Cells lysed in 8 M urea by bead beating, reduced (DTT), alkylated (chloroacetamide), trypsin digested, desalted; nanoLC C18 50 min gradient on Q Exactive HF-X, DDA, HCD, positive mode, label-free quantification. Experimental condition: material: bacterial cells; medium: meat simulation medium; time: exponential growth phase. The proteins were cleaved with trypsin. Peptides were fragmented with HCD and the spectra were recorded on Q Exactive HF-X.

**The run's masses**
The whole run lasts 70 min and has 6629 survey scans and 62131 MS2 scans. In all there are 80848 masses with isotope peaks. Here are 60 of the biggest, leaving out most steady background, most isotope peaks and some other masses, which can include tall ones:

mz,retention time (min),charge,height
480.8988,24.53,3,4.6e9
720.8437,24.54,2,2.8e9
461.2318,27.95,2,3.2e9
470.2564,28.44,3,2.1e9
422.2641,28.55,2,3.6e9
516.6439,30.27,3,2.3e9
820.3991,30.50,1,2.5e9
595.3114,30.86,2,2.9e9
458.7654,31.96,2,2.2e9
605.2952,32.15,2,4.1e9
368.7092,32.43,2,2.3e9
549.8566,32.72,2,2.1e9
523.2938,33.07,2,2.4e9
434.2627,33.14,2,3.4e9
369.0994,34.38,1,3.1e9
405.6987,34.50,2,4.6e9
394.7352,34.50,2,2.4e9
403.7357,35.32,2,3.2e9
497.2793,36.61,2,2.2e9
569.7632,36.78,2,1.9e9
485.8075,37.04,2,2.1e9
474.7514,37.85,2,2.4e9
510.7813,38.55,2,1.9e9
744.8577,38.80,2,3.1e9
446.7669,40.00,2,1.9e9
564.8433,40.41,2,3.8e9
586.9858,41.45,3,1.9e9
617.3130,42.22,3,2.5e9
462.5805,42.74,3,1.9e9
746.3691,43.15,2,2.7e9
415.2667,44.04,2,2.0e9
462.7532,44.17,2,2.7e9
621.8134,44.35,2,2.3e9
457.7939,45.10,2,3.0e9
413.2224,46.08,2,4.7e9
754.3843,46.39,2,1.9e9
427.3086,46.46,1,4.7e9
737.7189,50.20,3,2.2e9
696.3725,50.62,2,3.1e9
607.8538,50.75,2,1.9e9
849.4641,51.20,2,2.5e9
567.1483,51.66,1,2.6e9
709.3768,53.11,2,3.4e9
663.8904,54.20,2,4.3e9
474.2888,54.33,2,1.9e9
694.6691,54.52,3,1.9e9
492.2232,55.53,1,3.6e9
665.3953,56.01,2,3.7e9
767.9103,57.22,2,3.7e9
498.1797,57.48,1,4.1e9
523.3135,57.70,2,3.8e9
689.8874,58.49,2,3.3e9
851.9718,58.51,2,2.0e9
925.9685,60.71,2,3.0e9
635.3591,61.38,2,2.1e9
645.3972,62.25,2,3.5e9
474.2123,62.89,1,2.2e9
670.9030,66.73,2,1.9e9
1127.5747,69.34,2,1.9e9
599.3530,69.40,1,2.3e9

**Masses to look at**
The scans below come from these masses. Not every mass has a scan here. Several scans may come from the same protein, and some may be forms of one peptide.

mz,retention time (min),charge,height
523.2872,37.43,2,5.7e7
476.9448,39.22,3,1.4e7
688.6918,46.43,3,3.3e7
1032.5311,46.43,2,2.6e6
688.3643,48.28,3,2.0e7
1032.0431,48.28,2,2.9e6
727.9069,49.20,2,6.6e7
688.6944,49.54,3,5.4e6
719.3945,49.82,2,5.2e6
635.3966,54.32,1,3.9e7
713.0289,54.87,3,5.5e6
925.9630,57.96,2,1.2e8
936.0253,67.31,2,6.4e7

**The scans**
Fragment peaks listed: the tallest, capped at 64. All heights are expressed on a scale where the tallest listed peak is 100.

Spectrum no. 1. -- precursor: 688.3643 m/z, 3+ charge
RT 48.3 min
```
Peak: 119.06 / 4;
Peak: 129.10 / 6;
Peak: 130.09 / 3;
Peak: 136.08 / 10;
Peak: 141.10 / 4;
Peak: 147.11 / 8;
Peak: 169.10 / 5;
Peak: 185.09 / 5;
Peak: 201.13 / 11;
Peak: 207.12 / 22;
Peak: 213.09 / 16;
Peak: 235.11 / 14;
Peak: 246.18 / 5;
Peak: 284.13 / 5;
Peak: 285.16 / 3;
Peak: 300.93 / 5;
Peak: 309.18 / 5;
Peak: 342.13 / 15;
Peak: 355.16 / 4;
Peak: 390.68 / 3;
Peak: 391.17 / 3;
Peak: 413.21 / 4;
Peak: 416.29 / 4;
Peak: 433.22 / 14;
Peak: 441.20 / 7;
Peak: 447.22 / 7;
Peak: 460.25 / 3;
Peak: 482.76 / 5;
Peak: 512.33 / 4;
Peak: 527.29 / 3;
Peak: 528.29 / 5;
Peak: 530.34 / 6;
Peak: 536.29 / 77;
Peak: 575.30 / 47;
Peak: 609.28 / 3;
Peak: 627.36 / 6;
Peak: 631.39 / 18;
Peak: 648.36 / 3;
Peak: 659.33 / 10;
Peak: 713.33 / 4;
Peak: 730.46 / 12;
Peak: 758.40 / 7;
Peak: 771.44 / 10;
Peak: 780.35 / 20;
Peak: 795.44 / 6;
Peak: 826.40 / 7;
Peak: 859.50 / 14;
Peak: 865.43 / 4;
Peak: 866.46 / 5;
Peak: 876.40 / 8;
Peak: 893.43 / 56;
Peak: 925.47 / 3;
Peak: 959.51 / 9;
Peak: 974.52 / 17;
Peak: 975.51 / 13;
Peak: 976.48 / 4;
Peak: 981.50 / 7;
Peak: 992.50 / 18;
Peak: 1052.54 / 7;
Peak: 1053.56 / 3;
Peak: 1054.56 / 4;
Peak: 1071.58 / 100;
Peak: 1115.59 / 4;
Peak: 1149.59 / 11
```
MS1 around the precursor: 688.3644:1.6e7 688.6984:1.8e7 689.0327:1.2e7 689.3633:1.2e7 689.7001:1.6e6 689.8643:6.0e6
First choice: AYMDKGNLVPDEVTNGIVK
Assignment confidence: 0.99
Ions assigned:
```
Peak: 119.06 / 4 n/a;
Peak: 129.10 / 6 y1-H2O;
Peak: 130.09 / 3 y1-NH3;
Peak: 136.08 / 10 Imm-Y;
Peak: 141.10 / 4 n/a;
Peak: 147.11 / 8 y1;
Peak: 169.10 / 5 n/a;
Peak: 185.09 / 5 internal PD-CO;
Peak: 201.13 / 11 internal VT;
Peak: 207.12 / 22 a2;
Peak: 213.09 / 16 internal PD;
Peak: 235.11 / 14 b2;
Peak: 246.18 / 5 y2;
Peak: 284.13 / 5 n/a;
Peak: 285.16 / 3 internal GNL;
Peak: 300.93 / 5 n/a;
Peak: 309.18 / 5 n/a;
Peak: 342.13 / 15 internal PDE;
Peak: 355.16 / 4 n/a;
Peak: 390.68 / 3 b7(2+);
Peak: 391.17 / 3 n/a;
Peak: 413.21 / 4 n/a;
Peak: 416.29 / 4 y4;
Peak: 433.22 / 14 n/a;
Peak: 441.20 / 7 internal VPDE;
Peak: 447.22 / 7 b8(2+);
Peak: 460.25 / 3 n/a;
Peak: 482.76 / 5 n/a;
Peak: 512.33 / 4 n/a;
Peak: 527.29 / 3 y10-H2O(2+);
Peak: 528.29 / 5 n/a;
Peak: 530.34 / 6 y5;
Peak: 536.29 / 77 y10(2+);
Peak: 575.30 / 47 n/a;
Peak: 609.28 / 3 b5;
Peak: 627.36 / 6 n/a;
Peak: 631.39 / 18 y6;
Peak: 648.36 / 3 n/a;
Peak: 659.33 / 10 n/a;
Peak: 713.33 / 4 n/a;
Peak: 730.46 / 12 y7;
Peak: 758.40 / 7 n/a;
Peak: 771.44 / 10 n/a;
Peak: 780.35 / 20 b7;
Peak: 795.44 / 6 n/a;
Peak: 826.40 / 7 n/a;
Peak: 859.50 / 14 y8;
Peak: 865.43 / 4 a8;
Peak: 866.46 / 5 n/a;
Peak: 876.40 / 8 b8-NH3;
Peak: 893.43 / 56 b8;
Peak: 925.47 / 3 n/a;
Peak: 959.51 / 9 n/a;
Peak: 974.52 / 17 y9;
Peak: 975.51 / 13 n/a;
Peak: 976.48 / 4 n/a;
Peak: 981.50 / 7 n/a;
Peak: 992.50 / 18 b9;
Peak: 1052.54 / 7 n/a;
Peak: 1053.56 / 3 y10-H2O;
Peak: 1054.56 / 4 y10-NH3;
Peak: 1071.58 / 100 y10;
Peak: 1115.59 / 4 n/a;
Peak: 1149.59 / 11 n/a
```

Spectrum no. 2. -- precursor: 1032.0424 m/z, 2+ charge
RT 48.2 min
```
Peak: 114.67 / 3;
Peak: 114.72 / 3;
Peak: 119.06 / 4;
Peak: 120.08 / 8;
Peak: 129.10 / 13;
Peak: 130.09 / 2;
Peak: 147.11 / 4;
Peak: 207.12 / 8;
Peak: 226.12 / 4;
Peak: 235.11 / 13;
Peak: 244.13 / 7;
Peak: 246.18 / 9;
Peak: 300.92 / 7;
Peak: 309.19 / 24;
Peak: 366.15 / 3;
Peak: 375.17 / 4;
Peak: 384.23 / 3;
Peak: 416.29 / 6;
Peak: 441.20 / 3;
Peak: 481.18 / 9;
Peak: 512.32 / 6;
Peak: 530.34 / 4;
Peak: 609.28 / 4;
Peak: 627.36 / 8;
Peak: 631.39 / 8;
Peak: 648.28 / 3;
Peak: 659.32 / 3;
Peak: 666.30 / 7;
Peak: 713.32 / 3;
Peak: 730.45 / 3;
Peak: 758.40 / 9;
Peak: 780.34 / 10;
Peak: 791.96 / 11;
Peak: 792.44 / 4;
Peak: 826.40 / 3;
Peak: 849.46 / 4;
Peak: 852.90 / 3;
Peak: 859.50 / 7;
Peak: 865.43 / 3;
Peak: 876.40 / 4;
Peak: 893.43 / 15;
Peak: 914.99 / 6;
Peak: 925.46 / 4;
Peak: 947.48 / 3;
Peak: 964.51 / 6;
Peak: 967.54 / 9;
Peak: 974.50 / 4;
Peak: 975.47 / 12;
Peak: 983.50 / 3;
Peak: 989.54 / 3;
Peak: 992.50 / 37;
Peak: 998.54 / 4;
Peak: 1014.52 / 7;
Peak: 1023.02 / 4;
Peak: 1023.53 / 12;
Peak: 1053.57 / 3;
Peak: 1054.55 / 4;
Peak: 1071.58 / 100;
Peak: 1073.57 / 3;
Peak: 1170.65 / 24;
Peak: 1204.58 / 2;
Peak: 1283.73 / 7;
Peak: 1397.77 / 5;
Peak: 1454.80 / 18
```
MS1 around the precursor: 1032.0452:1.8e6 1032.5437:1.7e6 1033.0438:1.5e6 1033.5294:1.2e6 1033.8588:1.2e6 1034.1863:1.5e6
The same neutral mass as scan 1, at another charge and at about the same time. Shared peaks include that scan's y1, y2, y4, y5, y6, y7, y8 and y10.
First choice: AYMDKGNLVPDEVTNGIVK
Assignment confidence: 0.99
Ions assigned:
```
Peak: 114.67 / 3 n/a;
Peak: 114.72 / 3 n/a;
Peak: 119.06 / 4 n/a;
Peak: 120.08 / 8 n/a;
Peak: 129.10 / 13 y1-H2O;
Peak: 130.09 / 2 y1-NH3;
Peak: 147.11 / 4 y1;
Peak: 207.12 / 8 a2;
Peak: 226.12 / 4 n/a;
Peak: 235.11 / 13 b2;
Peak: 244.13 / 7 internal DK;
Peak: 246.18 / 9 y2;
Peak: 300.92 / 7 n/a;
Peak: 309.19 / 24 n/a;
Peak: 366.15 / 3 b3;
Peak: 375.17 / 4 internal MDK;
Peak: 384.23 / 3 internal GNLV;
Peak: 416.29 / 6 y4;
Peak: 441.20 / 3 internal VPDE;
Peak: 481.18 / 9 b4;
Peak: 512.32 / 6 n/a;
Peak: 530.34 / 4 y5;
Peak: 609.28 / 4 b5;
Peak: 627.36 / 8 n/a;
Peak: 631.39 / 8 y6;
Peak: 648.28 / 3 b6-H2O;
Peak: 659.32 / 3 n/a;
Peak: 666.30 / 7 b6;
Peak: 713.32 / 3 n/a;
Peak: 730.45 / 3 y7;
Peak: 758.40 / 9 n/a;
Peak: 780.34 / 10 b7;
Peak: 791.96 / 11 y15(2+);
Peak: 792.44 / 4 n/a;
Peak: 826.40 / 3 n/a;
Peak: 849.46 / 4 y16(2+);
Peak: 852.90 / 3 b16(2+);
Peak: 859.50 / 7 y8;
Peak: 865.43 / 3 a8;
Peak: 876.40 / 4 b8-NH3;
Peak: 893.43 / 15 b8;
Peak: 914.99 / 6 y17(2+);
Peak: 925.46 / 4 n/a;
Peak: 947.48 / 3 n/a;
Peak: 964.51 / 6 a9;
Peak: 967.54 / 9 n/a;
Peak: 974.50 / 4 b9-H2O;
Peak: 975.47 / 12 b9-NH3;
Peak: 983.50 / 3 n/a;
Peak: 989.54 / 3 n/a;
Peak: 992.50 / 37 b9;
Peak: 998.54 / 4 n/a;
Peak: 1014.52 / 7 n/a;
Peak: 1023.02 / 4 p-H2O(2+);
Peak: 1023.53 / 12 p-NH3(2+);
Peak: 1053.57 / 3 y10-H2O;
Peak: 1054.55 / 4 y10-NH3;
Peak: 1071.58 / 100 y10;
Peak: 1073.57 / 3 n/a;
Peak: 1170.65 / 24 y11;
Peak: 1204.58 / 2 b11;
Peak: 1283.73 / 7 y12;
Peak: 1397.77 / 5 y13;
Peak: 1454.80 / 18 y14
```

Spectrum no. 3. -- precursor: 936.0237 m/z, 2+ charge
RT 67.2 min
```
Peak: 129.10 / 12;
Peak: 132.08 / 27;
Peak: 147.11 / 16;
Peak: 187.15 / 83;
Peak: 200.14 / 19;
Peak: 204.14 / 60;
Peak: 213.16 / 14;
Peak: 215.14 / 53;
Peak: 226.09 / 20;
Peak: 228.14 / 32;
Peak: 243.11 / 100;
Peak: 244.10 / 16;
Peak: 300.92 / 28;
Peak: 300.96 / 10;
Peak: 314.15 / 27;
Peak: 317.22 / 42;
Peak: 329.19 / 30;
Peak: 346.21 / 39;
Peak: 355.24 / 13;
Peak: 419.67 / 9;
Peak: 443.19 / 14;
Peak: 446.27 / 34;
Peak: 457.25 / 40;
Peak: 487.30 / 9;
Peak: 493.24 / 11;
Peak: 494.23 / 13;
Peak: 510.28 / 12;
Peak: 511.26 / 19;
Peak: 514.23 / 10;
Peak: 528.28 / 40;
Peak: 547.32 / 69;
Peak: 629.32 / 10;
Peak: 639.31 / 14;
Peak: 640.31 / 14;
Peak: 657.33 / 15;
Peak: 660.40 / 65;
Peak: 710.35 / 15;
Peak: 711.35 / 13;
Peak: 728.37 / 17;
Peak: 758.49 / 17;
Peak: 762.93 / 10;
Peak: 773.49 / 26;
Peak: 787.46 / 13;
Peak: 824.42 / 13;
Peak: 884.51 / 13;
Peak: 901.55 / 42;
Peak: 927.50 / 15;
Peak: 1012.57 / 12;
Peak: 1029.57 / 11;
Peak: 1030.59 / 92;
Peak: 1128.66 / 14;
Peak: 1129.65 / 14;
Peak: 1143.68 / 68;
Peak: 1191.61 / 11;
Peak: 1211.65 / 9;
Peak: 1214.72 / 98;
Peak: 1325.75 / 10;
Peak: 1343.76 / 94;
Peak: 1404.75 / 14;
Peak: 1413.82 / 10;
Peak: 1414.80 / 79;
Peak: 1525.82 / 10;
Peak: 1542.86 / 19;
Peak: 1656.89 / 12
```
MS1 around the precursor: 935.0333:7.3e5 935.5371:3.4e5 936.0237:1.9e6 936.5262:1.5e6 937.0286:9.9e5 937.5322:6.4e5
First choice: TLNQAEALEQILTELGK
Assignment confidence: 0.99
Ions assigned:
```
Peak: 129.10 / 12 y1-H2O;
Peak: 132.08 / 27 n/a;
Peak: 147.11 / 16 y1;
Peak: 187.15 / 83 a2;
Peak: 200.14 / 19 internal LN-CO;
Peak: 204.14 / 60 y2;
Peak: 213.16 / 14 n/a;
Peak: 215.14 / 53 b2;
Peak: 226.09 / 20 n/a;
Peak: 228.14 / 32 internal LN;
Peak: 243.11 / 100 internal NQ;
Peak: 244.10 / 16 n/a;
Peak: 300.92 / 28 n/a;
Peak: 300.96 / 10 n/a;
Peak: 314.15 / 27 internal NQA;
Peak: 317.22 / 42 y3;
Peak: 329.19 / 30 b3;
Peak: 346.21 / 39 n/a;
Peak: 355.24 / 13 internal QIL;
Peak: 419.67 / 9 n/a;
Peak: 443.19 / 14 internal NQAE;
Peak: 446.27 / 34 y4;
Peak: 457.25 / 40 b4;
Peak: 487.30 / 9 n/a;
Peak: 493.24 / 11 n/a;
Peak: 494.23 / 13 n/a;
Peak: 510.28 / 12 b5-H2O;
Peak: 511.26 / 19 b5-NH3;
Peak: 514.23 / 10 n/a;
Peak: 528.28 / 40 b5;
Peak: 547.32 / 69 y5;
Peak: 629.32 / 10 n/a;
Peak: 639.31 / 14 b6-H2O;
Peak: 640.31 / 14 b6-NH3;
Peak: 657.33 / 15 b6;
Peak: 660.40 / 65 y6;
Peak: 710.35 / 15 b7-H2O;
Peak: 711.35 / 13 b7-NH3;
Peak: 728.37 / 17 b7;
Peak: 758.49 / 17 n/a;
Peak: 762.93 / 10 y14-H2O(2+);
Peak: 773.49 / 26 y7;
Peak: 787.46 / 13 n/a;
Peak: 824.42 / 13 b8-NH3;
Peak: 884.51 / 13 n/a;
Peak: 901.55 / 42 y8;
Peak: 927.50 / 15 p-NH3(2+);
Peak: 1012.57 / 12 y9-H2O;
Peak: 1029.57 / 11 n/a;
Peak: 1030.59 / 92 y9;
Peak: 1128.66 / 14 n/a;
Peak: 1129.65 / 14 n/a;
Peak: 1143.68 / 68 y10;
Peak: 1191.61 / 11 n/a;
Peak: 1211.65 / 9 b11;
Peak: 1214.72 / 98 y11;
Peak: 1325.75 / 10 y12-H2O;
Peak: 1343.76 / 94 y12;
Peak: 1404.75 / 14 n/a;
Peak: 1413.82 / 10 n/a;
Peak: 1414.80 / 79 y13;
Peak: 1525.82 / 10 y14-NH3;
Peak: 1542.86 / 19 y14;
Peak: 1656.89 / 12 y15
```

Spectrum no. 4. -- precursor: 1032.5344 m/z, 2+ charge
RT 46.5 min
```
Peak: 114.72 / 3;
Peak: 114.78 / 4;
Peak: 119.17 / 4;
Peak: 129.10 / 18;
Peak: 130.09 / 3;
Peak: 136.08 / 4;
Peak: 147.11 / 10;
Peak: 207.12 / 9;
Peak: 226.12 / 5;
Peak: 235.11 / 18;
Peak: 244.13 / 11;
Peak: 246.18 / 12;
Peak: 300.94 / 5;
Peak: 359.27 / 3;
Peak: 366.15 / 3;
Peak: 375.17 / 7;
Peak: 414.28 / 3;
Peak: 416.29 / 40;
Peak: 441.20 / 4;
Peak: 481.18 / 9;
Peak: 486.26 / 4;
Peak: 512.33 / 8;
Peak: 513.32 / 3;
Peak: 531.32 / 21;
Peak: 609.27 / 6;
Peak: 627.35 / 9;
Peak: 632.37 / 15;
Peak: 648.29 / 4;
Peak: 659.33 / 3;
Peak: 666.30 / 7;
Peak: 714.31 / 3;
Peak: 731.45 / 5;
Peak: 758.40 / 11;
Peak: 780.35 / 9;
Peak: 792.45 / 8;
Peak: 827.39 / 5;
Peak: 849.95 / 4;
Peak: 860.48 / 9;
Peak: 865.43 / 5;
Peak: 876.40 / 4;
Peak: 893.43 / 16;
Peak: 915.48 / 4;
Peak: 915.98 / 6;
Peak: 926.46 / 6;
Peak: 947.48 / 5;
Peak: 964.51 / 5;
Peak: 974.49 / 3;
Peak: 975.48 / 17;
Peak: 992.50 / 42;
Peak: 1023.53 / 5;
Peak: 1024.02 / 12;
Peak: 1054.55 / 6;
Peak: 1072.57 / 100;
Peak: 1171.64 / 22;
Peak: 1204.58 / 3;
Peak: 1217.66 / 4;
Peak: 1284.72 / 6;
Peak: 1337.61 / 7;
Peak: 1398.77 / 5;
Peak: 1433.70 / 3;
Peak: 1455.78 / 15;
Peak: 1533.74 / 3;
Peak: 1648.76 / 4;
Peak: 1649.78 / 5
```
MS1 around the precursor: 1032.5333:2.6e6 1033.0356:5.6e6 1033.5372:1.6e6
Compared with scan 1, the neutral mass is about 0.98 Da heavier. Shared peaks include that scan's b2, b5, b7, b8, b9, y1, y2 and y4. Shifted by that mass: that scan's y5 to 531.32, y6 to 632.37, y8 to 860.48, y10 to 1072.57.
First choice: AYMDKGNLVPDEVTN(deam)GIVK
Assignment confidence: 0.99
Ions assigned:
```
Peak: 114.72 / 3 n/a;
Peak: 114.78 / 4 n/a;
Peak: 119.17 / 4 n/a;
Peak: 129.10 / 18 y1-H2O;
Peak: 130.09 / 3 y1-NH3;
Peak: 136.08 / 4 Imm-Y;
Peak: 147.11 / 10 y1;
Peak: 207.12 / 9 a2;
Peak: 226.12 / 5 n/a;
Peak: 235.11 / 18 b2;
Peak: 244.13 / 11 internal DK;
Peak: 246.18 / 12 y2;
Peak: 300.94 / 5 n/a;
Peak: 359.27 / 3 y3;
Peak: 366.15 / 3 b3;
Peak: 375.17 / 7 internal MDK;
Peak: 414.28 / 3 n/a;
Peak: 416.29 / 40 y4;
Peak: 441.20 / 4 n/a;
Peak: 481.18 / 9 b4;
Peak: 486.26 / 4 n/a;
Peak: 512.33 / 8 n/a;
Peak: 513.32 / 3 n/a;
Peak: 531.32 / 21 y5;
Peak: 609.27 / 6 b5;
Peak: 627.35 / 9 n/a;
Peak: 632.37 / 15 y6;
Peak: 648.29 / 4 b6-H2O;
Peak: 659.33 / 3 n/a;
Peak: 666.30 / 7 b6;
Peak: 714.31 / 3 n/a;
Peak: 731.45 / 5 n/a;
Peak: 758.40 / 11 n/a;
Peak: 780.35 / 9 b7;
Peak: 792.45 / 8 y15(2+);
Peak: 827.39 / 5 n/a;
Peak: 849.95 / 4 y16(2+);
Peak: 860.48 / 9 y8;
Peak: 865.43 / 5 a8;
Peak: 876.40 / 4 b8-NH3;
Peak: 893.43 / 16 b8;
Peak: 915.48 / 4 y17(2+);
Peak: 915.98 / 6 y17(2+) iso1;
Peak: 926.46 / 6 n/a;
Peak: 947.48 / 5 n/a;
Peak: 964.51 / 5 a9;
Peak: 974.49 / 3 b9-H2O;
Peak: 975.48 / 17 b9-NH3;
Peak: 992.50 / 42 b9;
Peak: 1023.53 / 5 p-H2O(2+);
Peak: 1024.02 / 12 p-NH3(2+);
Peak: 1054.55 / 6 y10-H2O;
Peak: 1072.57 / 100 y10;
Peak: 1171.64 / 22 y11;
Peak: 1204.58 / 3 b11;
Peak: 1217.66 / 4 n/a;
Peak: 1284.72 / 6 y12;
Peak: 1337.61 / 7 n/a;
Peak: 1398.77 / 5 y13;
Peak: 1433.70 / 3 n/a;
Peak: 1455.78 / 15 y14;
Peak: 1533.74 / 3 b14;
Peak: 1648.76 / 4 b15;
Peak: 1649.78 / 5 b15 iso1
```

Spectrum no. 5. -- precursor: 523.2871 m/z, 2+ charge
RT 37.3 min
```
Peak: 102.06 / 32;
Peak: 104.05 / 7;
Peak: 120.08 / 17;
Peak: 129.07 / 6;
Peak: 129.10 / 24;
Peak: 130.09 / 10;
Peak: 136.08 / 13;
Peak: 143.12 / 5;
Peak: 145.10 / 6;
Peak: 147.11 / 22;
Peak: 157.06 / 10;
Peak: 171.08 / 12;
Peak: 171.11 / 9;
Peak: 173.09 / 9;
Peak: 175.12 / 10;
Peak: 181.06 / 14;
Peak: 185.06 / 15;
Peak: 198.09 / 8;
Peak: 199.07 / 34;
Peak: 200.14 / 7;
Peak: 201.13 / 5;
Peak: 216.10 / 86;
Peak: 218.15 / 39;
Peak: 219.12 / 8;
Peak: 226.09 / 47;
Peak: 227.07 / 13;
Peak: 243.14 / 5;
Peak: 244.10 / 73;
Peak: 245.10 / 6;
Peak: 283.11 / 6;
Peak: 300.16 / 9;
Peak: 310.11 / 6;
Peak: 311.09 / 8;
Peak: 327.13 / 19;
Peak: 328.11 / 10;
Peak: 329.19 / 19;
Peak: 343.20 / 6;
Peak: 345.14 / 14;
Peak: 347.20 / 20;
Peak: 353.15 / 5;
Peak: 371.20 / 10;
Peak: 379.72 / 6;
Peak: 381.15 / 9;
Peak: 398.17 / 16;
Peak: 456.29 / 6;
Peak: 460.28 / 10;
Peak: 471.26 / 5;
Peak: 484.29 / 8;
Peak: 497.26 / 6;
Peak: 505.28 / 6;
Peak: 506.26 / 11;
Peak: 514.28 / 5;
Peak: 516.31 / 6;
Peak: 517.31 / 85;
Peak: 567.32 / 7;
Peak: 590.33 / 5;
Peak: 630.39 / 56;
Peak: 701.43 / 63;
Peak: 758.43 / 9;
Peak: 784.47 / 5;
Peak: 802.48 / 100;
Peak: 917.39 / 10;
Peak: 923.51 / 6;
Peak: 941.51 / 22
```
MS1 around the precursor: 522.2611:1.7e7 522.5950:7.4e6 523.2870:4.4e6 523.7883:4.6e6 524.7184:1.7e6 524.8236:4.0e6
First choice: NETALGLEAK
Assignment confidence: 0.99
Ions assigned:
```
Peak: 102.06 / 32 Imm-E;
Peak: 104.05 / 7 n/a;
Peak: 120.08 / 17 n/a;
Peak: 129.07 / 6 n/a;
Peak: 129.10 / 24 y1-H2O;
Peak: 130.09 / 10 y1-NH3;
Peak: 136.08 / 13 n/a;
Peak: 143.12 / 5 internal LG-CO;
Peak: 145.10 / 6 internal TA-CO;
Peak: 147.11 / 22 y1;
Peak: 157.06 / 10 n/a;
Peak: 171.08 / 12 n/a;
Peak: 171.11 / 9 internal LG;
Peak: 173.09 / 9 internal TA;
Peak: 175.12 / 10 n/a;
Peak: 181.06 / 14 n/a;
Peak: 185.06 / 15 n/a;
Peak: 198.09 / 8 n/a;
Peak: 199.07 / 34 n/a;
Peak: 200.14 / 7 y2-H2O;
Peak: 201.13 / 5 y2-NH3;
Peak: 216.10 / 86 a2;
Peak: 218.15 / 39 y2;
Peak: 219.12 / 8 n/a;
Peak: 226.09 / 47 b2-H2O;
Peak: 227.07 / 13 b2-NH3;
Peak: 243.14 / 5 internal LE;
Peak: 244.10 / 73 b2;
Peak: 245.10 / 6 n/a;
Peak: 283.11 / 6 n/a;
Peak: 300.16 / 9 internal GLE;
Peak: 310.11 / 6 n/a;
Peak: 311.09 / 8 n/a;
Peak: 327.13 / 19 b3-H2O;
Peak: 328.11 / 10 b3-NH3;
Peak: 329.19 / 19 y3-H2O;
Peak: 343.20 / 6 internal TALG;
Peak: 345.14 / 14 b3;
Peak: 347.20 / 20 y3;
Peak: 353.15 / 5 n/a;
Peak: 371.20 / 10 internal GLEA;
Peak: 379.72 / 6 n/a;
Peak: 381.15 / 9 n/a;
Peak: 398.17 / 16 b4-H2O;
Peak: 456.29 / 6 n/a;
Peak: 460.28 / 10 y4;
Peak: 471.26 / 5 n/a;
Peak: 484.29 / 8 n/a;
Peak: 497.26 / 6 n/a;
Peak: 505.28 / 6 n/a;
Peak: 506.26 / 11 n/a;
Peak: 514.28 / 5 n/a;
Peak: 516.31 / 6 n/a;
Peak: 517.31 / 85 y5;
Peak: 567.32 / 7 n/a;
Peak: 590.33 / 5 n/a;
Peak: 630.39 / 56 y6;
Peak: 701.43 / 63 y7;
Peak: 758.43 / 9 n/a;
Peak: 784.47 / 5 y8-H2O;
Peak: 802.48 / 100 y8;
Peak: 917.39 / 10 n/a;
Peak: 923.51 / 6 n/a;
Peak: 941.51 / 22 n/a
```

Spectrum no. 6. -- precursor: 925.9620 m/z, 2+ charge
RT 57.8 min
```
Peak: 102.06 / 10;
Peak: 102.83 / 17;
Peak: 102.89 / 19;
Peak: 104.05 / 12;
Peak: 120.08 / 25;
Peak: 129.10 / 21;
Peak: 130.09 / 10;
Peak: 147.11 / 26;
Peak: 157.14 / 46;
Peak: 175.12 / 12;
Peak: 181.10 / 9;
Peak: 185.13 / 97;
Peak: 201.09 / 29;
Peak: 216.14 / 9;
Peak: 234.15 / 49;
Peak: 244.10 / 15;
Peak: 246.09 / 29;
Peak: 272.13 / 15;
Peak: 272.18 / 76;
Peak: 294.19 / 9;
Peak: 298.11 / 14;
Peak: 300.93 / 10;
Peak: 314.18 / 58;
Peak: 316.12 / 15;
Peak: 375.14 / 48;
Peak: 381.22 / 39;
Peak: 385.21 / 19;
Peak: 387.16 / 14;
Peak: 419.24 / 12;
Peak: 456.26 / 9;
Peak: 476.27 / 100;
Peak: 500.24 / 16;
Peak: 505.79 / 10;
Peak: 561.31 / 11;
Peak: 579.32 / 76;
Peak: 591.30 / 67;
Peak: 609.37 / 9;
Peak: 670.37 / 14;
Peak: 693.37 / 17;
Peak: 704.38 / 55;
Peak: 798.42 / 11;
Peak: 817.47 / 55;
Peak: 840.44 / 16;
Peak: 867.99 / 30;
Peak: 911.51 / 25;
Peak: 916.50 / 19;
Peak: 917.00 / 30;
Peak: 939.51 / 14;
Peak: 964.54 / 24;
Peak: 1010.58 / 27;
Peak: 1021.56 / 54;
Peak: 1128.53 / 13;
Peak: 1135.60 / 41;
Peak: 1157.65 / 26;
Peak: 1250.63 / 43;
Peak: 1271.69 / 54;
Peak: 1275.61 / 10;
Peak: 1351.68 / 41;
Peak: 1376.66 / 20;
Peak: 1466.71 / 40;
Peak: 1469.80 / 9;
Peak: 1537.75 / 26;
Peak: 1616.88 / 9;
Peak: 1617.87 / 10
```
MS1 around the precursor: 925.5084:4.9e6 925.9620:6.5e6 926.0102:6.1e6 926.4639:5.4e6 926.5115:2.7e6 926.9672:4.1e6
First choice: LAEADTDNGFLLDGFPR
Assignment confidence: 0.99
Ions assigned:
```
Peak: 102.06 / 10 Imm-E;
Peak: 102.83 / 17 n/a;
Peak: 102.89 / 19 n/a;
Peak: 104.05 / 12 n/a;
Peak: 120.08 / 25 Imm-F;
Peak: 129.10 / 21 n/a;
Peak: 130.09 / 10 n/a;
Peak: 147.11 / 26 n/a;
Peak: 157.14 / 46 a2;
Peak: 175.12 / 12 y1;
Peak: 181.10 / 9 n/a;
Peak: 185.13 / 97 b2;
Peak: 201.09 / 29 internal AE;
Peak: 216.14 / 9 n/a;
Peak: 234.15 / 49 n/a;
Peak: 244.10 / 15 n/a;
Peak: 246.09 / 29 n/a;
Peak: 272.13 / 15 internal AEA;
Peak: 272.18 / 76 y2;
Peak: 294.19 / 9 n/a;
Peak: 298.11 / 14 internal EAD-H2O;
Peak: 300.93 / 10 n/a;
Peak: 314.18 / 58 b3;
Peak: 316.12 / 15 internal EAD;
Peak: 375.14 / 48 n/a;
Peak: 381.22 / 39 n/a;
Peak: 385.21 / 19 b4;
Peak: 387.16 / 14 internal AEAD;
Peak: 419.24 / 12 y3;
Peak: 456.26 / 9 n/a;
Peak: 476.27 / 100 y4;
Peak: 500.24 / 16 b5;
Peak: 505.79 / 10 n/a;
Peak: 561.31 / 11 n/a;
Peak: 579.32 / 76 n/a;
Peak: 591.30 / 67 y5;
Peak: 609.37 / 9 n/a;
Peak: 670.37 / 14 n/a;
Peak: 693.37 / 17 n/a;
Peak: 704.38 / 55 y6;
Peak: 798.42 / 11 n/a;
Peak: 817.47 / 55 y7;
Peak: 840.44 / 16 n/a;
Peak: 867.99 / 30 n/a;
Peak: 911.51 / 25 n/a;
Peak: 916.50 / 19 n/a;
Peak: 917.00 / 30 n/a;
Peak: 939.51 / 14 n/a;
Peak: 964.54 / 24 y8;
Peak: 1010.58 / 27 n/a;
Peak: 1021.56 / 54 y9;
Peak: 1128.53 / 13 n/a;
Peak: 1135.60 / 41 y10;
Peak: 1157.65 / 26 n/a;
Peak: 1250.63 / 43 y11;
Peak: 1271.69 / 54 n/a;
Peak: 1275.61 / 10 n/a;
Peak: 1351.68 / 41 y12;
Peak: 1376.66 / 20 n/a;
Peak: 1466.71 / 40 y13;
Peak: 1469.80 / 9 n/a;
Peak: 1537.75 / 26 y14;
Peak: 1616.88 / 9 n/a;
Peak: 1617.87 / 10 n/a
```
Apparently also in the isolation window: DREGLVQIVFNPTFSK (2+), giving y1 147.11, y2 234.15, y3 381.22, y5 579.32, y6 693.37, b7 798.42, y7 840.44, b8 911.51, y8 939.51, b10 1157.65, b11 1271.69, b13 1469.80

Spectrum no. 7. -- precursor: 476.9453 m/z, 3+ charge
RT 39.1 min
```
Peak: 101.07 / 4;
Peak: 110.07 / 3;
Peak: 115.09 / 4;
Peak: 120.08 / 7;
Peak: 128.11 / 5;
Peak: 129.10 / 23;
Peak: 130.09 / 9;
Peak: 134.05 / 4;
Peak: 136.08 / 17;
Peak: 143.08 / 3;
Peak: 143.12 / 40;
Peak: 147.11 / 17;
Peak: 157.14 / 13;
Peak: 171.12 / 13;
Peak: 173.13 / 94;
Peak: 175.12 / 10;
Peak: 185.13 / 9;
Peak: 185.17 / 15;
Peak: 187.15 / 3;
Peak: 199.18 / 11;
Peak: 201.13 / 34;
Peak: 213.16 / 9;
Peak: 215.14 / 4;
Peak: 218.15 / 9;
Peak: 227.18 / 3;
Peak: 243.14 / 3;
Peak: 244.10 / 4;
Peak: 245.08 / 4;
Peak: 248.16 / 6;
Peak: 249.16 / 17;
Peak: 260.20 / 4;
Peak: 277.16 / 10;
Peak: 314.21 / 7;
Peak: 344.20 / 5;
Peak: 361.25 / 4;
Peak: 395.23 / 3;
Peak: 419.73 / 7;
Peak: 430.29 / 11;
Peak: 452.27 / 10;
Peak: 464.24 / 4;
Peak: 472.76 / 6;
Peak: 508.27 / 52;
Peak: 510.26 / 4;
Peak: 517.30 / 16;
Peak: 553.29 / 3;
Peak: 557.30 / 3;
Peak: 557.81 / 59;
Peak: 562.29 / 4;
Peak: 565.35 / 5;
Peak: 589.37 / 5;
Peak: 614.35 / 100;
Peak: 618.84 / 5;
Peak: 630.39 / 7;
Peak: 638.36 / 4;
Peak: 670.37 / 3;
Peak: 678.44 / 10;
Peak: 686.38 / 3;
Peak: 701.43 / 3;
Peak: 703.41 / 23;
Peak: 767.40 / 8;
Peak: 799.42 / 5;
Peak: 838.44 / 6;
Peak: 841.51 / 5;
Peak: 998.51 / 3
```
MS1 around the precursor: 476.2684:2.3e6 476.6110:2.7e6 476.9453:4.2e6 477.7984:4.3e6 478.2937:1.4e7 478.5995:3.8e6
Against scan 5, the neutral mass is about 383.25 Da heavier. Shared peaks include that scan's y1, y2, y5, y6 and y7.
First choice: AAIKNETALGLEAK
Assignment confidence: 0.90
Alternatives: SIIVAQEAADRVR as its M+1 isotope 0.05
Another sequence also explains some of the peaks.
Ions assigned for the first candidate:
```
Peak: 101.07 / 4 n/a;
Peak: 110.07 / 3 n/a;
Peak: 115.09 / 4 a2;
Peak: 120.08 / 7 n/a;
Peak: 128.11 / 5 n/a;
Peak: 129.10 / 23 y1-H2O;
Peak: 130.09 / 9 y1-NH3;
Peak: 134.05 / 4 n/a;
Peak: 136.08 / 17 n/a;
Peak: 143.08 / 3 b2;
Peak: 143.12 / 40 n/a;
Peak: 147.11 / 17 y1;
Peak: 157.14 / 13 n/a;
Peak: 171.12 / 13 n/a;
Peak: 173.13 / 94 n/a;
Peak: 175.12 / 10 n/a;
Peak: 185.13 / 9 n/a;
Peak: 185.17 / 15 n/a;
Peak: 187.15 / 3 n/a;
Peak: 199.18 / 11 n/a;
Peak: 201.13 / 34 y2-NH3;
Peak: 213.16 / 9 n/a;
Peak: 215.14 / 4 n/a;
Peak: 218.15 / 9 y2;
Peak: 227.18 / 3 n/a;
Peak: 243.14 / 3 n/a;
Peak: 244.10 / 4 n/a;
Peak: 245.08 / 4 n/a;
Peak: 248.16 / 6 n/a;
Peak: 249.16 / 17 n/a;
Peak: 260.20 / 4 n/a;
Peak: 277.16 / 10 n/a;
Peak: 314.21 / 7 n/a;
Peak: 344.20 / 5 n/a;
Peak: 361.25 / 4 n/a;
Peak: 395.23 / 3 n/a;
Peak: 419.73 / 7 n/a;
Peak: 430.29 / 11 n/a;
Peak: 452.27 / 10 n/a;
Peak: 464.24 / 4 n/a;
Peak: 472.76 / 6 n/a;
Peak: 508.27 / 52 n/a;
Peak: 510.26 / 4 n/a;
Peak: 517.30 / 16 y5;
Peak: 553.29 / 3 n/a;
Peak: 557.30 / 3 n/a;
Peak: 557.81 / 59 n/a;
Peak: 562.29 / 4 n/a;
Peak: 565.35 / 5 n/a;
Peak: 589.37 / 5 n/a;
Peak: 614.35 / 100 n/a;
Peak: 618.84 / 5 n/a;
Peak: 630.39 / 7 y6;
Peak: 638.36 / 4 n/a;
Peak: 670.37 / 3 n/a;
Peak: 678.44 / 10 n/a;
Peak: 686.38 / 3 n/a;
Peak: 701.43 / 3 y7;
Peak: 703.41 / 23 n/a;
Peak: 767.40 / 8 n/a;
Peak: 799.42 / 5 n/a;
Peak: 838.44 / 6 n/a;
Peak: 841.51 / 5 n/a;
Peak: 998.51 / 3 n/a
```

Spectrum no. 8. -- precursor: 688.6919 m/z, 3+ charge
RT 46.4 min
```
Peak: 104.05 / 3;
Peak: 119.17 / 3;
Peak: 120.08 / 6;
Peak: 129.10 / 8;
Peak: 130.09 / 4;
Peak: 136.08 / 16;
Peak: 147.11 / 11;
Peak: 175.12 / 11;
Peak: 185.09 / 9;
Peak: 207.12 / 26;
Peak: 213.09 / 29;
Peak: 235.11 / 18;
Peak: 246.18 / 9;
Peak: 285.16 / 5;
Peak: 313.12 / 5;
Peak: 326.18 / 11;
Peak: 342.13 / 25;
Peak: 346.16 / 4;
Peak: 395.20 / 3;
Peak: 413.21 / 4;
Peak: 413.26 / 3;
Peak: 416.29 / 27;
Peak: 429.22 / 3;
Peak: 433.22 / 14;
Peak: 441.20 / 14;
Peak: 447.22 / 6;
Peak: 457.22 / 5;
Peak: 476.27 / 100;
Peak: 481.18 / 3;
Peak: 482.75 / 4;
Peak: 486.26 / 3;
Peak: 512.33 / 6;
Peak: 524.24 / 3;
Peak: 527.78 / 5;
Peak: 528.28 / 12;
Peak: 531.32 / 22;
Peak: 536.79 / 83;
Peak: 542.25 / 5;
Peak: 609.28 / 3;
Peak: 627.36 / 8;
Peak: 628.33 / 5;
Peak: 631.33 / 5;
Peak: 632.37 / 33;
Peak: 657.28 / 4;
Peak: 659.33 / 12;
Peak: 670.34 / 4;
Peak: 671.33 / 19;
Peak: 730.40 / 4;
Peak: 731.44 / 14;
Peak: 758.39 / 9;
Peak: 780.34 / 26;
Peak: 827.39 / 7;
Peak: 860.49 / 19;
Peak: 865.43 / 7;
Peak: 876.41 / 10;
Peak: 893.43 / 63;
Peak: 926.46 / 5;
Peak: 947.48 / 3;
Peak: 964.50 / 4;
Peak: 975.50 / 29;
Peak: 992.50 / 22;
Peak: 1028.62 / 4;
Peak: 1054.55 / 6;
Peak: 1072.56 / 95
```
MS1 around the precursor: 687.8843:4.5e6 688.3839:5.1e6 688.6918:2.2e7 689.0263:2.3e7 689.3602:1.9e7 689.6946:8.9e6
The same neutral mass as scan 4, at another charge and at about the same time. The peaks in common include scan 4's b9, y1, y2, y4, y5, y6, y8 and y10.
First choice: AYMDKGNLVPDEVTN(deam)GIVK
Assignment confidence: 0.99
Ions assigned:
```
Peak: 104.05 / 3 Imm-M;
Peak: 119.17 / 3 n/a;
Peak: 120.08 / 6 n/a;
Peak: 129.10 / 8 y1-H2O;
Peak: 130.09 / 4 y1-NH3;
Peak: 136.08 / 16 Imm-Y;
Peak: 147.11 / 11 y1;
Peak: 175.12 / 11 n/a;
Peak: 185.09 / 9 internal PD-CO;
Peak: 207.12 / 26 a2;
Peak: 213.09 / 29 internal PD;
Peak: 235.11 / 18 b2;
Peak: 246.18 / 9 y2;
Peak: 285.16 / 5 internal GNL;
Peak: 313.12 / 5 n/a;
Peak: 326.18 / 11 n/a;
Peak: 342.13 / 25 internal PDE;
Peak: 346.16 / 4 n/a;
Peak: 395.20 / 3 n/a;
Peak: 413.21 / 4 n/a;
Peak: 413.26 / 3 internal KGNL;
Peak: 416.29 / 27 y4;
Peak: 429.22 / 3 n/a;
Peak: 433.22 / 14 n/a;
Peak: 441.20 / 14 internal VPDE;
Peak: 447.22 / 6 b8(2+);
Peak: 457.22 / 5 n/a;
Peak: 476.27 / 100 n/a;
Peak: 481.18 / 3 b4;
Peak: 482.75 / 4 n/a;
Peak: 486.26 / 3 n/a;
Peak: 512.33 / 6 n/a;
Peak: 524.24 / 3 n/a;
Peak: 527.78 / 5 y10-H2O(2+);
Peak: 528.28 / 12 n/a;
Peak: 531.32 / 22 y5;
Peak: 536.79 / 83 y10(2+);
Peak: 542.25 / 5 internal PDEVT;
Peak: 609.28 / 3 b5;
Peak: 627.36 / 8 n/a;
Peak: 628.33 / 5 n/a;
Peak: 631.33 / 5 n/a;
Peak: 632.37 / 33 y6;
Peak: 657.28 / 4 internal PDEVTN(deam);
Peak: 659.33 / 12 n/a;
Peak: 670.34 / 4 n/a;
Peak: 671.33 / 19 n/a;
Peak: 730.40 / 4 n/a;
Peak: 731.44 / 14 y7;
Peak: 758.39 / 9 n/a;
Peak: 780.34 / 26 b7;
Peak: 827.39 / 7 n/a;
Peak: 860.49 / 19 y8;
Peak: 865.43 / 7 a8;
Peak: 876.41 / 10 b8-NH3;
Peak: 893.43 / 63 b8;
Peak: 926.46 / 5 n/a;
Peak: 947.48 / 3 n/a;
Peak: 964.50 / 4 a9;
Peak: 975.50 / 29 y9;
Peak: 992.50 / 22 b9;
Peak: 1028.62 / 4 n/a;
Peak: 1054.55 / 6 y10-H2O;
Peak: 1072.56 / 95 y10
```

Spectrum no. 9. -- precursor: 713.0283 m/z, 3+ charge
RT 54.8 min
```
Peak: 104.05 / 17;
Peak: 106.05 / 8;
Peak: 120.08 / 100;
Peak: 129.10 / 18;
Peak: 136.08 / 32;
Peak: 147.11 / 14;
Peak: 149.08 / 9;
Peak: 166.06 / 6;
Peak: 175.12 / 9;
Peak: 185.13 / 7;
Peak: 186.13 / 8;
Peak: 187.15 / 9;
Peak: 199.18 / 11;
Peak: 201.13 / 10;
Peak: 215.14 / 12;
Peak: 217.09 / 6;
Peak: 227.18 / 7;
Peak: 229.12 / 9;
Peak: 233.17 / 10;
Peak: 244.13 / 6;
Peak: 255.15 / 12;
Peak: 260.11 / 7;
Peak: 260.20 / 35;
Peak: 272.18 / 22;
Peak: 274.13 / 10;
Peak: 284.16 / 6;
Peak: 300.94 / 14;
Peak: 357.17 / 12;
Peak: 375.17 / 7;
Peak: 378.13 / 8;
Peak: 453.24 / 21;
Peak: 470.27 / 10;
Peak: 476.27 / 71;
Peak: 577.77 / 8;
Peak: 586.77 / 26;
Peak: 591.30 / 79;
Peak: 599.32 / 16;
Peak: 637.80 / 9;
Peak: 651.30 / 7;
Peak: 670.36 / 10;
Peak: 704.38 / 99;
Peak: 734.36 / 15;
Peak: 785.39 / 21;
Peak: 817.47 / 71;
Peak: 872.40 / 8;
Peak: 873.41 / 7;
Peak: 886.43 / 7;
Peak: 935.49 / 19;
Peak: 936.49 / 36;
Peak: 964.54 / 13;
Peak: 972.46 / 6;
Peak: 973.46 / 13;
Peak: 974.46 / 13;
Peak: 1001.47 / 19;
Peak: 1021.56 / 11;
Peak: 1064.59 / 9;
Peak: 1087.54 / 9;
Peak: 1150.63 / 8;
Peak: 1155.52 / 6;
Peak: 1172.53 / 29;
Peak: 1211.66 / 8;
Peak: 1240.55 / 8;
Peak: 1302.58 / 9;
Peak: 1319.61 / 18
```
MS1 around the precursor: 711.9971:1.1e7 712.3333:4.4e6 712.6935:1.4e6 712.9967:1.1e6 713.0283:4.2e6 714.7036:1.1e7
First choice: ERLAEADTDNGFLLDGFPR as its M+1 isotope
Assignment confidence: 0.99
Ions assigned:
```
Peak: 104.05 / 17 n/a;
Peak: 106.05 / 8 n/a;
Peak: 120.08 / 100 Imm-F;
Peak: 129.10 / 18 n/a;
Peak: 136.08 / 32 n/a;
Peak: 147.11 / 14 n/a;
Peak: 149.08 / 9 n/a;
Peak: 166.06 / 6 n/a;
Peak: 175.12 / 9 y1;
Peak: 185.13 / 7 internal LA;
Peak: 186.13 / 8 n/a;
Peak: 187.15 / 9 n/a;
Peak: 199.18 / 11 internal LL-CO;
Peak: 201.13 / 10 internal LD-CO;
Peak: 215.14 / 12 n/a;
Peak: 217.09 / 6 internal DT;
Peak: 227.18 / 7 internal LL;
Peak: 229.12 / 9 internal LD;
Peak: 233.17 / 10 n/a;
Peak: 244.13 / 6 n/a;
Peak: 255.15 / 12 y2-NH3;
Peak: 260.11 / 7 n/a;
Peak: 260.20 / 35 n/a;
Peak: 272.18 / 22 y2;
Peak: 274.13 / 10 n/a;
Peak: 284.16 / 6 n/a;
Peak: 300.94 / 14 n/a;
Peak: 357.17 / 12 n/a;
Peak: 375.17 / 7 n/a;
Peak: 378.13 / 8 n/a;
Peak: 453.24 / 21 n/a;
Peak: 470.27 / 10 n/a;
Peak: 476.27 / 71 y4;
Peak: 577.77 / 8 b11-H2O(2+);
Peak: 586.77 / 26 b11(2+);
Peak: 591.30 / 79 y5;
Peak: 599.32 / 16 b5;
Peak: 637.80 / 9 n/a;
Peak: 651.30 / 7 b12-H2O(2+);
Peak: 670.36 / 10 b6;
Peak: 704.38 / 99 y6;
Peak: 734.36 / 15 n/a;
Peak: 785.39 / 21 b7;
Peak: 817.47 / 71 y7;
Peak: 872.40 / 8 n/a;
Peak: 873.41 / 7 n/a;
Peak: 886.43 / 7 b8;
Peak: 935.49 / 19 n/a;
Peak: 936.49 / 36 n/a;
Peak: 964.54 / 13 y8;
Peak: 972.46 / 6 n/a;
Peak: 973.46 / 13 n/a;
Peak: 974.46 / 13 n/a;
Peak: 1001.47 / 19 b9;
Peak: 1021.56 / 11 y9;
Peak: 1064.59 / 9 n/a;
Peak: 1087.54 / 9 n/a;
Peak: 1150.63 / 8 n/a;
Peak: 1155.52 / 6 n/a;
Peak: 1172.53 / 29 b11;
Peak: 1211.66 / 8 n/a;
Peak: 1240.55 / 8 n/a;
Peak: 1302.58 / 9 b12-NH3;
Peak: 1319.61 / 18 b12
```

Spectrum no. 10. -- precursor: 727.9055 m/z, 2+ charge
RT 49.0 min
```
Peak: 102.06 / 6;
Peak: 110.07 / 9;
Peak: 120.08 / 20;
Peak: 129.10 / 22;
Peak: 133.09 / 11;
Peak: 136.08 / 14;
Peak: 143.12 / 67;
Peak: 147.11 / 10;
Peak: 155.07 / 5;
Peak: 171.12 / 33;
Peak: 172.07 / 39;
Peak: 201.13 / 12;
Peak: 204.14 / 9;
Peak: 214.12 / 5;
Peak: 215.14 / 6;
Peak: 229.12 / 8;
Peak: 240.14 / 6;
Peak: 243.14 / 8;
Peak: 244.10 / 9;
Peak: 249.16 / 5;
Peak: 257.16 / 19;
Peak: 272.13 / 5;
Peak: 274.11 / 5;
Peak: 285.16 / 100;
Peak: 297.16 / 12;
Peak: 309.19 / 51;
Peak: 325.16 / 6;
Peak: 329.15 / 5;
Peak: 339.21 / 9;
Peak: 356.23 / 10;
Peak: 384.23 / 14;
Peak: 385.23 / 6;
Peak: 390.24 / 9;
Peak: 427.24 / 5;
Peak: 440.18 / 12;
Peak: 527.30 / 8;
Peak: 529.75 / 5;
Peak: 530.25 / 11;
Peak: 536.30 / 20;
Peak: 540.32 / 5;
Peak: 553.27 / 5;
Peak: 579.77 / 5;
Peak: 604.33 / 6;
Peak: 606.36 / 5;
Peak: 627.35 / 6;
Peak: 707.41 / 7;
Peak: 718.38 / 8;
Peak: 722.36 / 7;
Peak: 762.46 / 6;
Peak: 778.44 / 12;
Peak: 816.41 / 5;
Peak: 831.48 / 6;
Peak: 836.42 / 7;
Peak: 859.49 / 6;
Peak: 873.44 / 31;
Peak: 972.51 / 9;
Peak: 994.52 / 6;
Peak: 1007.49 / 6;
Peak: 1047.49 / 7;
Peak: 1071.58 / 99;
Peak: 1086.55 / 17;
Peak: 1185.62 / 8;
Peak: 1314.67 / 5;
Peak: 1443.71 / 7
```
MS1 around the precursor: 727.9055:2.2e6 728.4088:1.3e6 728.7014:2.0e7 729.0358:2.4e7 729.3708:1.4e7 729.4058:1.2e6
Against scan 2, this peptide measures about 608.27 Da lighter. Shared peaks include scan 2's y1, y8 and y10. Shifted by that mass: scan 2's b7 to 172.07 (b2 here), b8 to 285.16 (b3 here), b9 to 384.23 (b4 here).
First choice: GNLVPDEVTNGIVK
Assignment confidence: 0.90
Ions assigned:
```
Peak: 102.06 / 6 Imm-E;
Peak: 110.07 / 9 n/a;
Peak: 120.08 / 20 n/a;
Peak: 129.10 / 22 y1-H2O;
Peak: 133.09 / 11 n/a;
Peak: 136.08 / 14 n/a;
Peak: 143.12 / 67 n/a;
Peak: 147.11 / 10 y1;
Peak: 155.07 / 5 n/a;
Peak: 171.12 / 33 n/a;
Peak: 172.07 / 39 b2;
Peak: 201.13 / 12 n/a;
Peak: 204.14 / 9 n/a;
Peak: 214.12 / 5 n/a;
Peak: 215.14 / 6 n/a;
Peak: 229.12 / 8 n/a;
Peak: 240.14 / 6 n/a;
Peak: 243.14 / 8 n/a;
Peak: 244.10 / 9 n/a;
Peak: 249.16 / 5 n/a;
Peak: 257.16 / 19 a3;
Peak: 272.13 / 5 n/a;
Peak: 274.11 / 5 n/a;
Peak: 285.16 / 100 b3;
Peak: 297.16 / 12 n/a;
Peak: 309.19 / 51 n/a;
Peak: 325.16 / 6 n/a;
Peak: 329.15 / 5 n/a;
Peak: 339.21 / 9 n/a;
Peak: 356.23 / 10 a4;
Peak: 384.23 / 14 b4;
Peak: 385.23 / 6 n/a;
Peak: 390.24 / 9 n/a;
Peak: 427.24 / 5 n/a;
Peak: 440.18 / 12 n/a;
Peak: 527.30 / 8 n/a;
Peak: 529.75 / 5 n/a;
Peak: 530.25 / 11 n/a;
Peak: 536.30 / 20 y10(2+);
Peak: 540.32 / 5 n/a;
Peak: 553.27 / 5 n/a;
Peak: 579.77 / 5 n/a;
Peak: 604.33 / 6 n/a;
Peak: 606.36 / 5 n/a;
Peak: 627.35 / 6 n/a;
Peak: 707.41 / 7 n/a;
Peak: 718.38 / 8 n/a;
Peak: 722.36 / 7 n/a;
Peak: 762.46 / 6 n/a;
Peak: 778.44 / 12 n/a;
Peak: 816.41 / 5 n/a;
Peak: 831.48 / 6 n/a;
Peak: 836.42 / 7 n/a;
Peak: 859.49 / 6 y8;
Peak: 873.44 / 31 n/a;
Peak: 972.51 / 9 n/a;
Peak: 994.52 / 6 n/a;
Peak: 1007.49 / 6 n/a;
Peak: 1047.49 / 7 n/a;
Peak: 1071.58 / 99 y10;
Peak: 1086.55 / 17 n/a;
Peak: 1185.62 / 8 n/a;
Peak: 1314.67 / 5 n/a;
Peak: 1443.71 / 7 n/a
```

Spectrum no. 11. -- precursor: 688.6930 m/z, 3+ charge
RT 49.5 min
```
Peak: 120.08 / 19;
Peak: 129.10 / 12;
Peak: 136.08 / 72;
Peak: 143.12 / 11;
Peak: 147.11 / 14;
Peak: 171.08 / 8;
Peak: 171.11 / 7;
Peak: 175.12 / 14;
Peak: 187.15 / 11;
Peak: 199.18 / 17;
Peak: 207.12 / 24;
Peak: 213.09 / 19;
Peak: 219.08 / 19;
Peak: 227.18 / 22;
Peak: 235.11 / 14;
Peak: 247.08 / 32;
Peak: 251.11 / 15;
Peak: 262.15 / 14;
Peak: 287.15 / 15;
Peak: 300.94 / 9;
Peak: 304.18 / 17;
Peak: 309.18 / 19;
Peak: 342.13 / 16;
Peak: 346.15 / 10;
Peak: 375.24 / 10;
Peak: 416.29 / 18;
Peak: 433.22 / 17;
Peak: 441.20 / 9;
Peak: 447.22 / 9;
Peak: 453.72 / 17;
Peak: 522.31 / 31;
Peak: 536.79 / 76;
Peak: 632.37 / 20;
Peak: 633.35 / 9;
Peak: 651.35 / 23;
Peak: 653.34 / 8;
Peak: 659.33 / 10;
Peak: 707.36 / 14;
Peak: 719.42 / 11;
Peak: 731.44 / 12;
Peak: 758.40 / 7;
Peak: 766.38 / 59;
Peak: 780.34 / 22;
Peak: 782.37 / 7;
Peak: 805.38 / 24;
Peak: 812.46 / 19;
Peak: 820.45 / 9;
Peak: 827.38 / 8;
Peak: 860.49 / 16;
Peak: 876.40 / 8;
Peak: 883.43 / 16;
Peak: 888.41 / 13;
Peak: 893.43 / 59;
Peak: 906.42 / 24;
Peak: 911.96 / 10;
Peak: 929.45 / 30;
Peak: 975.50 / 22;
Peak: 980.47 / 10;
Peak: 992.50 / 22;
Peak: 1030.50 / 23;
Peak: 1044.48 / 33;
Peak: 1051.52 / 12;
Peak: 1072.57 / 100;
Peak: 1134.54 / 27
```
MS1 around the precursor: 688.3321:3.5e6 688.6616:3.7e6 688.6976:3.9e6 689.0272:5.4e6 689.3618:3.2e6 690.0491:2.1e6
The same neutral mass as scan 4, in a different charge state, but 3 min later. Recurring here: that scan's b7, b8, b9, y1, y4, y6, y8 and y10.
First choice: AYMDKGNLVPDEVTN(deam)GIVK
Assignment confidence: 0.98
Ions assigned:
```
Peak: 120.08 / 19 n/a;
Peak: 129.10 / 12 y1-H2O;
Peak: 136.08 / 72 Imm-Y;
Peak: 143.12 / 11 n/a;
Peak: 147.11 / 14 y1;
Peak: 171.08 / 8 n/a;
Peak: 171.11 / 7 n/a;
Peak: 175.12 / 14 n/a;
Peak: 187.15 / 11 n/a;
Peak: 199.18 / 17 n/a;
Peak: 207.12 / 24 a2;
Peak: 213.09 / 19 n/a;
Peak: 219.08 / 19 n/a;
Peak: 227.18 / 22 n/a;
Peak: 235.11 / 14 b2;
Peak: 247.08 / 32 n/a;
Peak: 251.11 / 15 n/a;
Peak: 262.15 / 14 n/a;
Peak: 287.15 / 15 n/a;
Peak: 300.94 / 9 n/a;
Peak: 304.18 / 17 n/a;
Peak: 309.18 / 19 n/a;
Peak: 342.13 / 16 internal PDE;
Peak: 346.15 / 10 n/a;
Peak: 375.24 / 10 n/a;
Peak: 416.29 / 18 y4;
Peak: 433.22 / 17 n/a;
Peak: 441.20 / 9 internal VPDE;
Peak: 447.22 / 9 b8(2+);
Peak: 453.72 / 17 n/a;
Peak: 522.31 / 31 n/a;
Peak: 536.79 / 76 y10(2+);
Peak: 632.37 / 20 y6;
Peak: 633.35 / 9 n/a;
Peak: 651.35 / 23 n/a;
Peak: 653.34 / 8 n/a;
Peak: 659.33 / 10 n/a;
Peak: 707.36 / 14 n/a;
Peak: 719.42 / 11 n/a;
Peak: 731.44 / 12 y7;
Peak: 758.40 / 7 n/a;
Peak: 766.38 / 59 n/a;
Peak: 780.34 / 22 b7;
Peak: 782.37 / 7 n/a;
Peak: 805.38 / 24 n/a;
Peak: 812.46 / 19 n/a;
Peak: 820.45 / 9 n/a;
Peak: 827.38 / 8 n/a;
Peak: 860.49 / 16 y8;
Peak: 876.40 / 8 b8-NH3;
Peak: 883.43 / 16 n/a;
Peak: 888.41 / 13 n/a;
Peak: 893.43 / 59 b8;
Peak: 906.42 / 24 n/a;
Peak: 911.96 / 10 n/a;
Peak: 929.45 / 30 n/a;
Peak: 975.50 / 22 n/a;
Peak: 980.47 / 10 n/a;
Peak: 992.50 / 22 b9;
Peak: 1030.50 / 23 n/a;
Peak: 1044.48 / 33 n/a;
Peak: 1051.52 / 12 n/a;
Peak: 1072.57 / 100 y10;
Peak: 1134.54 / 27 n/a
```

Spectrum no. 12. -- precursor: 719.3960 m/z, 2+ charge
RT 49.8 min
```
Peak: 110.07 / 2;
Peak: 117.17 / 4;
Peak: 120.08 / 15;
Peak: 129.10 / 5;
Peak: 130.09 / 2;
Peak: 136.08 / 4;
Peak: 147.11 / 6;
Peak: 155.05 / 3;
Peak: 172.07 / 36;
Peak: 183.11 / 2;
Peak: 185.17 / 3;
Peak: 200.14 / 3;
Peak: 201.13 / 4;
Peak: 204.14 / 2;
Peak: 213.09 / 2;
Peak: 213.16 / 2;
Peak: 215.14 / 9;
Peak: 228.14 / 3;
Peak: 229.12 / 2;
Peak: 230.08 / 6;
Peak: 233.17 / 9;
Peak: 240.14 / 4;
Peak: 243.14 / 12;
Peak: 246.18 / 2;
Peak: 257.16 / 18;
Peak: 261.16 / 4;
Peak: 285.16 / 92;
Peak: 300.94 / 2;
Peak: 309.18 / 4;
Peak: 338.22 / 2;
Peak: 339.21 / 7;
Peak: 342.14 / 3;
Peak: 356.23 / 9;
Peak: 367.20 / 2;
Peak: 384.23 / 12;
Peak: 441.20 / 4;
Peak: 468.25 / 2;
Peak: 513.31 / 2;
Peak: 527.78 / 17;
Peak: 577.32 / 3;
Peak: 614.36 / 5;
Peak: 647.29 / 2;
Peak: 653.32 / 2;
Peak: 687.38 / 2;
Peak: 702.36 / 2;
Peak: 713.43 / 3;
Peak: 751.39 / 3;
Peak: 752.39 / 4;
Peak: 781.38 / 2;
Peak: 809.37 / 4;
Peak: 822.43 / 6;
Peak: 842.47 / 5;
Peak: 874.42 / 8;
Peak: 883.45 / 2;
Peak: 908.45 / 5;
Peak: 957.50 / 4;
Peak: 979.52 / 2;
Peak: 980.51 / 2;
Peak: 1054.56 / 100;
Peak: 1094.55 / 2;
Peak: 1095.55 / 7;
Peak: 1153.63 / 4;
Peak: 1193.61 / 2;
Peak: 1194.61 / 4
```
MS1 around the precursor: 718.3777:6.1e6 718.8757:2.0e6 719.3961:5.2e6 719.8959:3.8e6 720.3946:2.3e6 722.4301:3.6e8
Against scan 10, the neutral mass is about 17.02 Da lighter. Recurring here: that scan's b2, b3, b4 and y1. Shifted by that mass, divided by the ion's charge: scan 10's y8 to 842.47, y10 to 1054.56, y10(2+) to 527.78.
First choice: GNLVPDEVTN(-nh3)GIVK
Assignment confidence: 0.70
Ions assigned:
```
Peak: 110.07 / 2 n/a;
Peak: 117.17 / 4 n/a;
Peak: 120.08 / 15 n/a;
Peak: 129.10 / 5 y1-H2O;
Peak: 130.09 / 2 y1-NH3;
Peak: 136.08 / 4 n/a;
Peak: 147.11 / 6 y1;
Peak: 155.05 / 3 b2-NH3;
Peak: 172.07 / 36 b2;
Peak: 183.11 / 2 internal VT-H2O;
Peak: 185.17 / 3 internal LV-CO;
Peak: 200.14 / 3 internal NL-CO;
Peak: 201.13 / 4 internal VT;
Peak: 204.14 / 2 n/a;
Peak: 213.09 / 2 internal PD;
Peak: 213.16 / 2 internal LV;
Peak: 215.14 / 9 n/a;
Peak: 228.14 / 3 internal NL;
Peak: 229.12 / 2 internal EV;
Peak: 230.08 / 6 n/a;
Peak: 233.17 / 9 n/a;
Peak: 240.14 / 4 n/a;
Peak: 243.14 / 12 n/a;
Peak: 246.18 / 2 y2;
Peak: 257.16 / 18 a3;
Peak: 261.16 / 4 n/a;
Peak: 285.16 / 92 b3;
Peak: 300.94 / 2 n/a;
Peak: 309.18 / 4 n/a;
Peak: 338.22 / 2 n/a;
Peak: 339.21 / 7 n/a;
Peak: 342.14 / 3 internal PDE;
Peak: 356.23 / 9 a4;
Peak: 367.20 / 2 b4-NH3;
Peak: 384.23 / 12 b4;
Peak: 441.20 / 4 internal VPDE;
Peak: 468.25 / 2 n/a;
Peak: 513.31 / 2 y5;
Peak: 527.78 / 17 y10(2+);
Peak: 577.32 / 3 y11(2+);
Peak: 614.36 / 5 y6;
Peak: 647.29 / 2 n/a;
Peak: 653.32 / 2 n/a;
Peak: 687.38 / 2 n/a;
Peak: 702.36 / 2 n/a;
Peak: 713.43 / 3 y7;
Peak: 751.39 / 3 n/a;
Peak: 752.39 / 4 n/a;
Peak: 781.38 / 2 n/a;
Peak: 809.37 / 4 n/a;
Peak: 822.43 / 6 n/a;
Peak: 842.47 / 5 y8;
Peak: 874.42 / 8 n/a;
Peak: 883.45 / 2 n/a;
Peak: 908.45 / 5 b9-NH3;
Peak: 957.50 / 4 y9;
Peak: 979.52 / 2 n/a;
Peak: 980.51 / 2 n/a;
Peak: 1054.56 / 100 y10;
Peak: 1094.55 / 2 n/a;
Peak: 1095.55 / 7 n/a;
Peak: 1153.63 / 4 y11;
Peak: 1193.61 / 2 n/a;
Peak: 1194.61 / 4 n/a
```

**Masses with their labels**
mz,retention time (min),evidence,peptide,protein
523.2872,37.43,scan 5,NETALGLEAK,adk
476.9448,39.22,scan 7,AAIKNETALGLEAK,adk
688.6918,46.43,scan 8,AYMDKGNLVPDEVTN(deam)GIVK,adk
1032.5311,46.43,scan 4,AYMDKGNLVPDEVTN(deam)GIVK,adk
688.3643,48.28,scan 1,AYMDKGNLVPDEVTNGIVK,adk
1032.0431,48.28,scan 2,AYMDKGNLVPDEVTNGIVK,adk
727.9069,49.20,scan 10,GNLVPDEVTNGIVK,adk
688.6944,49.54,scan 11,AYMDKGNLVPDEVTN(deam)GIVK,adk
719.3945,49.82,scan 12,GNLVPDEVTN(-nh3)GIVK (uncertain),"adk, if the peptide is right"
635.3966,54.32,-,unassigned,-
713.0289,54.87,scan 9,ERLAEADTDNGFLLDGFPR as its M+1 isotope,adk
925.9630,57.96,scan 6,LAEADTDNGFLLDGFPR,adk
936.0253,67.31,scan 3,TLNQAEALEQILTELGK,adk

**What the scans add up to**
- Scans 1, 2, 3, 4, 5, 6, 7, 8, 9, 10 and 11: 7 peptides of Adenylate kinase (adk, A0AAW9JXV1). These scans cover residues 37-105 of its 215 residues. Scan 12 may belong here too.